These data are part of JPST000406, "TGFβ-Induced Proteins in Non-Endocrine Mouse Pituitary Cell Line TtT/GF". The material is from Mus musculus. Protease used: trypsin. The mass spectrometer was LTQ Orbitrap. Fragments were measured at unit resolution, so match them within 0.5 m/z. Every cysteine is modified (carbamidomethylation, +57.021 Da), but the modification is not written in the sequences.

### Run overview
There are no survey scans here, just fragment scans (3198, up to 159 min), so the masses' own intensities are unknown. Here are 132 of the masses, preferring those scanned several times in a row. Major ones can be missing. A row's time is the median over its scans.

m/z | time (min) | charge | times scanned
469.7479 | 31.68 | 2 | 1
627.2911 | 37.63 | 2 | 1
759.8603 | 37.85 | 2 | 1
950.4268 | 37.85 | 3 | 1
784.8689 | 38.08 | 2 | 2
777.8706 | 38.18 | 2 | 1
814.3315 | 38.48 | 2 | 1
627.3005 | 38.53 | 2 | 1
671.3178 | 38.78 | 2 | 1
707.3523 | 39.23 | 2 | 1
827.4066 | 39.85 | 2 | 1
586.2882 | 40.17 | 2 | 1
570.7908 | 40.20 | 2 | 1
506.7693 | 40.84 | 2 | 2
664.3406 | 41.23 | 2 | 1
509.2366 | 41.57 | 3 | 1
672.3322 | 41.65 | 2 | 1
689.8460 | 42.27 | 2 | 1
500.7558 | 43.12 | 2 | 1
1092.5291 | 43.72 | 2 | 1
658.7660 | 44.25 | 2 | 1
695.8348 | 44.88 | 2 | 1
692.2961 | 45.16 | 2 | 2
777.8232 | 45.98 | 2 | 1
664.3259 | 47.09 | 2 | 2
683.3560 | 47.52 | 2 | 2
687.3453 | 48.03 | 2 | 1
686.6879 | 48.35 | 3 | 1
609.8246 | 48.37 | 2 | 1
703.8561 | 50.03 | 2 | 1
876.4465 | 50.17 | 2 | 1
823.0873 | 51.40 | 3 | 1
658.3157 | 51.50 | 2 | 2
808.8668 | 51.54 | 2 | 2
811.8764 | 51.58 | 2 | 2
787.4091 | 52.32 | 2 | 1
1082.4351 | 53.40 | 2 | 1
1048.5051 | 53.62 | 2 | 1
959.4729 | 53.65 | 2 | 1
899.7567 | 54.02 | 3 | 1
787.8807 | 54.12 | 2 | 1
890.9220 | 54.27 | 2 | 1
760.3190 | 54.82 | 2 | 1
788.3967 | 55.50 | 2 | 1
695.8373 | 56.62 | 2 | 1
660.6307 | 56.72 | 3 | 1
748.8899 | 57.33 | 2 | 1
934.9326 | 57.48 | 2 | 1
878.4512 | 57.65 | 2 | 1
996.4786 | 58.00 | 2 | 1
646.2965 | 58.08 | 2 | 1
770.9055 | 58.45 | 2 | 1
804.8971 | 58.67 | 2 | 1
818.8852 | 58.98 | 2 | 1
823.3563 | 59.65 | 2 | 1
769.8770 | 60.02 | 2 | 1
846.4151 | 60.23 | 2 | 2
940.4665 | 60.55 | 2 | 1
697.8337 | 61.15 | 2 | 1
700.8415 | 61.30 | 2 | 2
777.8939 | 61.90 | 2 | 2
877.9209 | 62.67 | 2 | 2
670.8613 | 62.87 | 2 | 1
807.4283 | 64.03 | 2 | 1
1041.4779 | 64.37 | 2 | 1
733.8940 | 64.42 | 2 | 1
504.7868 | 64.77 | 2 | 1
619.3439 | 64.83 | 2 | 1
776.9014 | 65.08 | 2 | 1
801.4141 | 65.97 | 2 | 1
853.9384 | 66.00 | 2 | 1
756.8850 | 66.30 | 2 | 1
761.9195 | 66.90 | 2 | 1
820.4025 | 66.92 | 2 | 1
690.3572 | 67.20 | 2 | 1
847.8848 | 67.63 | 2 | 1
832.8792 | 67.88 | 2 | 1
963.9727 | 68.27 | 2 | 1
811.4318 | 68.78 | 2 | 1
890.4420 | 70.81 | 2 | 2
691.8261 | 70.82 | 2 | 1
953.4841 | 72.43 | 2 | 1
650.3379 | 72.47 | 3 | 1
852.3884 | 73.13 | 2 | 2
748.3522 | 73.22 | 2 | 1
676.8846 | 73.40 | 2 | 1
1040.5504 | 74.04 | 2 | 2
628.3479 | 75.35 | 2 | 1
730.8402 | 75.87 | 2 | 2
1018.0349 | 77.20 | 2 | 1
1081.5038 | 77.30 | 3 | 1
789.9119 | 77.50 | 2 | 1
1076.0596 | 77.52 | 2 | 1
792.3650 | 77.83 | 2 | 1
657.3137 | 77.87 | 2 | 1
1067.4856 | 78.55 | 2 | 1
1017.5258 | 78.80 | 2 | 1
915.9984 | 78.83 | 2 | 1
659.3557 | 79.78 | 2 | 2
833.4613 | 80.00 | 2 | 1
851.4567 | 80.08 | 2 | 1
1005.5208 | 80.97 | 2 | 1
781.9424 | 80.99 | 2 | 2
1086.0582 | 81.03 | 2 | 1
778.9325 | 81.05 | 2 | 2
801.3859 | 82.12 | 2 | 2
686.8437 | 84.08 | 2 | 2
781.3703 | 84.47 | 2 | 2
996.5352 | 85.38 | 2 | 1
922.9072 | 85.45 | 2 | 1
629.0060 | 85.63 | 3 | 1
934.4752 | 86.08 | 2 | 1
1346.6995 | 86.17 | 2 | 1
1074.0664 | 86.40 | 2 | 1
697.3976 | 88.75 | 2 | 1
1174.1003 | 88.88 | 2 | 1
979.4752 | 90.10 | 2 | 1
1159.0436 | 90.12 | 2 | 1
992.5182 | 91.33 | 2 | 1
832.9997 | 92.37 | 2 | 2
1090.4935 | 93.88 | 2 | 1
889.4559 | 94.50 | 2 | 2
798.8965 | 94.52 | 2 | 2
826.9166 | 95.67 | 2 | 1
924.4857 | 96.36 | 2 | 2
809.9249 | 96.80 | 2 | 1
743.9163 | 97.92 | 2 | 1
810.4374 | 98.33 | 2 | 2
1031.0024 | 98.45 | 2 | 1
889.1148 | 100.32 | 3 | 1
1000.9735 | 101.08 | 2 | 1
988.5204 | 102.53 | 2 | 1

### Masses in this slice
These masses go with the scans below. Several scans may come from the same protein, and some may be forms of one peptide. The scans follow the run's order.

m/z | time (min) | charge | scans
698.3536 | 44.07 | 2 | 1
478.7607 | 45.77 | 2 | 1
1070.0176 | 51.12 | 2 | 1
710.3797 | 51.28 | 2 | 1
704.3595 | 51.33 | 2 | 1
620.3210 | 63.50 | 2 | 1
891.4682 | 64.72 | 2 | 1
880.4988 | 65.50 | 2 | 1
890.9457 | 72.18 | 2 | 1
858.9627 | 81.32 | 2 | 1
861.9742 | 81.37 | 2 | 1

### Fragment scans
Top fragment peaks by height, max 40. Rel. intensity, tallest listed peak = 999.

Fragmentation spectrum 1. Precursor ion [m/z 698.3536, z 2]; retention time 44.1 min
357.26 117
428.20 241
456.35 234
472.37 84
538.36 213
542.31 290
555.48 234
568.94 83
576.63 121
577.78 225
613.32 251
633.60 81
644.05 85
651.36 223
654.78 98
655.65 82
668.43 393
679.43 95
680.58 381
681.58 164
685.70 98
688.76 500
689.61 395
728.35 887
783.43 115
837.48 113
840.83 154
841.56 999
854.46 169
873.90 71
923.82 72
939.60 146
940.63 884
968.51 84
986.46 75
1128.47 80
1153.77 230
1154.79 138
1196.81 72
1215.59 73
Shortlist: {"IENVVLDANCSR[Label:13C(6)]": "secure"}
From: Polyadenylate-binding protein-interacting protein 1 (Paip1, Q8VE62)
Identified fragments: 428.20 (y3) | 542.31 (y4) | 613.32 (y5) | 728.35 (y6) | 841.56 (y7) | 940.63 (y8) | 1153.77 (y10) | 357.26 (b3) | 456.35 (b4) | 555.48 (b5) | 668.43 (b6) | 783.43 (b7) | 854.46 (b8) | 968.51 (b9) | 1128.47 (b10) | 1215.59 (b11) | 538.36 (b5-NH3) | 651.36 (b6-NH3) | 837.48 (b8-NH3) | 1154.79 (y10+i)

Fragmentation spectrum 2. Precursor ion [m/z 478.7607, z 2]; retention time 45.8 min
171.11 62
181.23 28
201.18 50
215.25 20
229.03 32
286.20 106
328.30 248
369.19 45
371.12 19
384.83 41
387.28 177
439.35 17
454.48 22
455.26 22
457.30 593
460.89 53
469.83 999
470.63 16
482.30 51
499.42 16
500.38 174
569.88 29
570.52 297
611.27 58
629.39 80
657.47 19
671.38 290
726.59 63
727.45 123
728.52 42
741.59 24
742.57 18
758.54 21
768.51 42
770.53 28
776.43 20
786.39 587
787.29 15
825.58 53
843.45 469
Shortlist: {"IGDTIEFR[Label:13C(6)]": "secure"}
From: NADH-cytochrome b5 reductase 3 (Cyb5r3, Q9DCN2)
Identified fragments: 181.23 (y1) | 328.30 (y2) | 457.30 (y3) | 570.52 (y4) | 671.38 (y5) | 786.39 (y6) | 843.45 (y7) | 171.11 (b2) | 286.20 (b3) | 387.28 (b4) | 500.38 (b5) | 629.39 (b6) | 776.43 (b7) | 768.51 (y6-H2O) | 825.58 (y7-H2O) | 369.19 (b4-H2O) | 482.30 (b5-H2O) | 611.27 (b6-H2O) | 758.54 (b7-H2O) | 469.83 (precursor-H2O^2) | 787.29 (y6+i)

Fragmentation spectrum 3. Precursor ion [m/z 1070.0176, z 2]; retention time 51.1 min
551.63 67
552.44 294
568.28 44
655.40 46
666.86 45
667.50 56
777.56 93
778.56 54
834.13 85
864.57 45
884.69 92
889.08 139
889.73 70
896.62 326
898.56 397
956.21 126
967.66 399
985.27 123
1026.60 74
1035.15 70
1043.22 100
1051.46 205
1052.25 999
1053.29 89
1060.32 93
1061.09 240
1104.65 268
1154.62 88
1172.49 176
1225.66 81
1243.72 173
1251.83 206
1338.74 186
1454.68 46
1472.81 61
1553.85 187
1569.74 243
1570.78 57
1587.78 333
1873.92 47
Shortlist: {"EVDELSQSFHATQDSAQLK[Label:13C(6)]": "secure"}
From: Protein Niban 1 (Niban1, Q3UW53)
Identified fragments: 552.44 (y5) | 667.50 (y6) | 896.62 (y8) | 967.66 (y9) | 1104.65 (y10) | 1251.83 (y11) | 1338.74 (y12) | 1553.85 (y14) | 834.13 (y15^2) | 898.56 (y16^2) | 956.21 (y17^2) | 1172.49 (b10) | 1243.72 (b11) | 1472.81 (b13) | 1587.78 (b14) | 1873.92 (b17) | 889.73 (y16-H2O^2) | 568.28 (b5-H2O) | 655.40 (b6-H2O) | 1154.62 (b10-H2O) | 1225.66 (b11-H2O) | 1454.68 (b13-H2O) | 1569.74 (b14-H2O) | 864.57 (b16-H2O^2) | 777.56 (y14^2 or y7-H2O) | 1061.09 (precursor-H2O^2)

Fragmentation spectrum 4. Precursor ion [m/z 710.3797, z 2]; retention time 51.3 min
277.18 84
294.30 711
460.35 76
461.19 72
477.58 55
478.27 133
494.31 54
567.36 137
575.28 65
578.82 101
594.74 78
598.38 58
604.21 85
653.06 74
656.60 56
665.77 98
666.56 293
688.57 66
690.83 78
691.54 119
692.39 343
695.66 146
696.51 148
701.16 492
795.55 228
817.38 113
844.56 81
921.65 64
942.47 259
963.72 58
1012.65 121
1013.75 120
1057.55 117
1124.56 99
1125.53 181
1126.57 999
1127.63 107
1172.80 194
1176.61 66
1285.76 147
Shortlist: {"K[Label:13C(6)]LDDFVETGDIR[Label:13C(6)]": "secure"}
From: Lysosome membrane protein 2 (Scarb2, O35114)
Identified fragments: 294.30 (y2) | 567.36 (y5) | 696.51 (y6) | 795.55 (y7) | 942.47 (y8) | 1057.55 (y9) | 1172.80 (y10) | 1285.76 (y11) | 478.27 (b4) | 1126.57 (b10) | 277.18 (y2-NH3) | 460.35 (b4-H2O) | 701.16 (precursor-H2O^2) | 1127.63 (b10+i)

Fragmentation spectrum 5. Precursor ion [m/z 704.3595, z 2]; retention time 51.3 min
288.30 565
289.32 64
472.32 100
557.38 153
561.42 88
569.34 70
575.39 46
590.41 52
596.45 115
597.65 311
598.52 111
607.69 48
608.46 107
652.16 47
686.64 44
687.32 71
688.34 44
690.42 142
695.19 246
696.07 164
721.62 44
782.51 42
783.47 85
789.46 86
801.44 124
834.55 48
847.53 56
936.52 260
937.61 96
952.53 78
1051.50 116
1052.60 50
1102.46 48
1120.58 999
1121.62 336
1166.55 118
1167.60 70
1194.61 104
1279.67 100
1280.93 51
Shortlist: {"KLDDFVETGDIR": "secure"}
From: Lysosome membrane protein 2 (Scarb2, O35114)
Identified fragments: 288.30 (y2) | 561.42 (y5) | 690.42 (y6) | 789.46 (y7) | 936.52 (y8) | 1051.50 (y9) | 1166.55 (y10) | 1279.67 (y11) | 472.32 (b4) | 847.53 (b7) | 1120.58 (b10) | 1102.46 (b10-H2O) | 608.46 (b11-H2O^2) | 695.19 (precursor-H2O^2) | 937.61 (y8+i) | 1052.60 (y9+i) | 1121.62 (b10+i) | 1167.60 (y10+i)

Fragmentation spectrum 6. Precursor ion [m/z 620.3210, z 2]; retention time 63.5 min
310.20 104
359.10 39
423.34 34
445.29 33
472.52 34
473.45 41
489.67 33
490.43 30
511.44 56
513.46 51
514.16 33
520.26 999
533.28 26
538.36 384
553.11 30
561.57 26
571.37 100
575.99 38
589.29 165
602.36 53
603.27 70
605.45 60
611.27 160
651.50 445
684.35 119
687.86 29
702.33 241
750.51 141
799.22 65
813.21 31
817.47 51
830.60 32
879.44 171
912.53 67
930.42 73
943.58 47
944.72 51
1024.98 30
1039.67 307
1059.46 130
Shortlist: {"SICEVLDLER[Label:13C(6)]": "secure"}
From: Protein DEK (Dek, Q7TNV0)
Identified fragments: 310.20 (y2) | 423.34 (y3) | 538.36 (y4) | 651.50 (y5) | 750.51 (y6) | 879.44 (y7) | 1039.67 (y8) | 520.26 (y8^2) | 589.29 (b5) | 702.33 (b6) | 817.47 (b7) | 930.42 (b8) | 1059.46 (b9) | 571.37 (b5-H2O) | 684.35 (b6-H2O) | 912.53 (b8-H2O) | 611.27 (precursor-H2O^2)

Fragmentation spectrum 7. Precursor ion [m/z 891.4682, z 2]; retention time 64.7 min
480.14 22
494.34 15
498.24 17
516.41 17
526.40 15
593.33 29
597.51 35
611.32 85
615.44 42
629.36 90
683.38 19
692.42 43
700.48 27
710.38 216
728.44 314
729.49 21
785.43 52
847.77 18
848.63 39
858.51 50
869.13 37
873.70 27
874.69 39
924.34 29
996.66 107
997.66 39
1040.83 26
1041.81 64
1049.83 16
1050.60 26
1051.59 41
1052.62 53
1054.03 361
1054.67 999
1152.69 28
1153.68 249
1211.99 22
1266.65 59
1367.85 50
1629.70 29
Shortlist: {"LSDVTLVPVSCSELEK[Label:13C(6)]": "probable"}
From: Putative hydrolase DDAH2 (Ddah2, Q99LD8)
Identified fragments: 858.51 (y7) | 1054.67 (y9) | 1153.68 (y10) | 1266.65 (y11) | 1367.85 (y12) | 516.41 (b5) | 629.36 (b6) | 728.44 (b7) | 1629.70 (b15) | 593.33 (y5-H2O) | 498.24 (b5-H2O) | 710.38 (b7-H2O) | 700.48 (a7) | 611.32 (y5 or b6-H2O) | 729.49 (b7+i)

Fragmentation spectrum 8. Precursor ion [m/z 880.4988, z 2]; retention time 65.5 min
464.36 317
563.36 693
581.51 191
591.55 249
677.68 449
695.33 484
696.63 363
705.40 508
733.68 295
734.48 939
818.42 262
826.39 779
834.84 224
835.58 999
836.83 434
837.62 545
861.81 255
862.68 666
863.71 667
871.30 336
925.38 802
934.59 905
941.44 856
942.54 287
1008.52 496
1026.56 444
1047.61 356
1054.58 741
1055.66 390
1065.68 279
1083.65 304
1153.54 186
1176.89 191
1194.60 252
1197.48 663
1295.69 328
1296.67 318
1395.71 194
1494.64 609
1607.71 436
Shortlist: {"VDQIQEIVTGNPTVIK[Label:13C(6)]": "secure"}
From: Ras GTPase-activating-like protein IQGAP1 (Iqgap1, Q9JKF1)
Identified fragments: 563.36 (y5) | 734.48 (y7) | 835.58 (y8) | 934.59 (y9) | 1047.61 (y10) | 1176.89 (y11) | 826.39 (b7) | 925.38 (b8) | 1026.56 (b9) | 1083.65 (b10) | 1197.48 (b11) | 1395.71 (b13) | 1494.64 (b14) | 1607.71 (b15) | 818.42 (y8-NH3) | 695.33 (b6-H2O) | 1008.52 (b9-H2O) | 1065.68 (b10-H2O) | 871.30 (precursor-H2O^2)

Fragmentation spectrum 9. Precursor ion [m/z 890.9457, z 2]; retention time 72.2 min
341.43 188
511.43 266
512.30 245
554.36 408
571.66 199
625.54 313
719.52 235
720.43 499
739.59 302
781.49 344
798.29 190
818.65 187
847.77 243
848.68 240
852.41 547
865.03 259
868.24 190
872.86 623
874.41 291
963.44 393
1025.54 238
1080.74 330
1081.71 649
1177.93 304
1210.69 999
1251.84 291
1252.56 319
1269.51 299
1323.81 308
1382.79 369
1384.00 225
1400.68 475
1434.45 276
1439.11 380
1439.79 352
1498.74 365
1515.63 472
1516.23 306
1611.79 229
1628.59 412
Shortlist: {"SNQQLENDLNLMDIK[Label:13C(6)]": "secure"}
From: Ras GTPase-activating-like protein IQGAP1 (Iqgap1, Q9JKF1)
Identified fragments: 625.54 (y5) | 739.59 (y6) | 852.41 (y7) | 1081.71 (y9) | 1210.69 (y10) | 1323.81 (y11) | 847.77 (y14^2) | 1269.51 (b11) | 1400.68 (b12) | 1515.63 (b13) | 1628.59 (b14) | 554.36 (b5-NH3) | 1025.54 (b9-NH3) | 1251.84 (b11-H2O) | 1611.79 (b14-NH3)

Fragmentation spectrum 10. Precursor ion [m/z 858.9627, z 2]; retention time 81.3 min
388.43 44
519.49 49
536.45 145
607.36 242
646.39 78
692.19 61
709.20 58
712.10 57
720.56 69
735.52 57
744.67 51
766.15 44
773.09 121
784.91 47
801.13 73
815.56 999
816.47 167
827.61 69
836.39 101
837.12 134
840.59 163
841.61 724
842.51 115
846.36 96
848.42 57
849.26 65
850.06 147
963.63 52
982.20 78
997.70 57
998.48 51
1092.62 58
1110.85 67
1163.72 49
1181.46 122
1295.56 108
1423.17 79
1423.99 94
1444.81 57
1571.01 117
Shortlist: {"GVLLEIEDLQANQFK": "secure"}
From: Ras GTPase-activating-like protein IQGAP1 (Iqgap1, Q9JKF1)
Identified fragments: 536.45 (y4) | 607.36 (y5) | 735.52 (y6) | 848.42 (y7) | 963.63 (y8) | 1110.85 (b10) | 1181.46 (b11) | 1295.56 (b12) | 1423.99 (b13) | 1571.01 (b14) | 519.49 (y4-NH3) | 1163.72 (b11-H2O) | 841.61 (a8) | 850.06 (precursor-H2O^2)

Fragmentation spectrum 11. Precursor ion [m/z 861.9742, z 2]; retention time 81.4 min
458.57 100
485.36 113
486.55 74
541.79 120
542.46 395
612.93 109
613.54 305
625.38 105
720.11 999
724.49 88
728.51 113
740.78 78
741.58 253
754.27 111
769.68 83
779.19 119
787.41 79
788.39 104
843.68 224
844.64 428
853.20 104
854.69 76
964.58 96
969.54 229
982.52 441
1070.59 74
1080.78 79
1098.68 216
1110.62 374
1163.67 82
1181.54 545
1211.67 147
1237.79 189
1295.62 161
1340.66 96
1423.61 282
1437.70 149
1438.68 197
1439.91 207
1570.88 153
Compared with scan 10, the neutral mass is about 6.02 Da heavier. Recurring here: scan 10's b10, b11, b12, b13 and b14. Moved by the same mass: that scan's y4 to 542.46, y5 to 613.54, y6 to 741.58, y7 to 854.69, y8 to 969.54.
Shortlist: {"GVLLEIEDLQANQFK[Label:13C(6)]": "secure"}
From: Ras GTPase-activating-like protein IQGAP1 (Iqgap1, Q9JKF1)
Identified fragments: 542.46 (y4) | 613.54 (y5) | 741.58 (y6) | 854.69 (y7) | 969.54 (y8) | 485.36 (y8^2) | 1098.68 (y9) | 1211.67 (y10) | 1340.66 (y11) | 625.38 (b6) | 754.27 (b7) | 982.52 (b9) | 1110.62 (b10) | 1181.54 (b11) | 1295.62 (b12) | 1423.61 (b13) | 1570.88 (b14) | 724.49 (y6-NH3) | 1080.78 (y9-H2O) | 964.58 (b9-H2O) | 1163.67 (b11-H2O) | 853.20 (precursor-H2O^2)

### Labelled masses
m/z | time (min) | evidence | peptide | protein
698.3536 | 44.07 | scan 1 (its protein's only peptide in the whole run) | IENVVLDANCSR[Label:13C(6)] | Paip1 (rests on one peptide)
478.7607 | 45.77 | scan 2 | IGDTIEFR[Label:13C(6)] | Cyb5r3
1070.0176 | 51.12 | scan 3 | EVDELSQSFHATQDSAQLK[Label:13C(6)] | Niban1
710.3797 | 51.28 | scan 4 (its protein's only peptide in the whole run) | K[Label:13C(6)]LDDFVETGDIR[Label:13C(6)] | Scarb2 (rests on one peptide)
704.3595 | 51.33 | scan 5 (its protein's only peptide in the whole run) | KLDDFVETGDIR | Scarb2 (rests on one peptide)
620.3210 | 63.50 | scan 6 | SICEVLDLER[Label:13C(6)] | Dek
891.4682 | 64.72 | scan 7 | LSDVTLVPVSCSELEK[Label:13C(6)] | Ddah2
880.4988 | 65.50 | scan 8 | VDQIQEIVTGNPTVIK[Label:13C(6)] | Iqgap1
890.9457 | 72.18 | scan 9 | SNQQLENDLNLMDIK[Label:13C(6)] | Iqgap1
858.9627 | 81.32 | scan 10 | GVLLEIEDLQANQFK | Iqgap1
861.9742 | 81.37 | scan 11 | GVLLEIEDLQANQFK[Label:13C(6)] | Iqgap1

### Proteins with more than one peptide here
- Scans 8, 9, 10 and 11: 3 peptides of Ras GTPase-activating-like protein IQGAP1 (Iqgap1, Q9JKF1). These scans cover residues 902-916, 1038-1053 and 1572-1586 of its 1657 residues.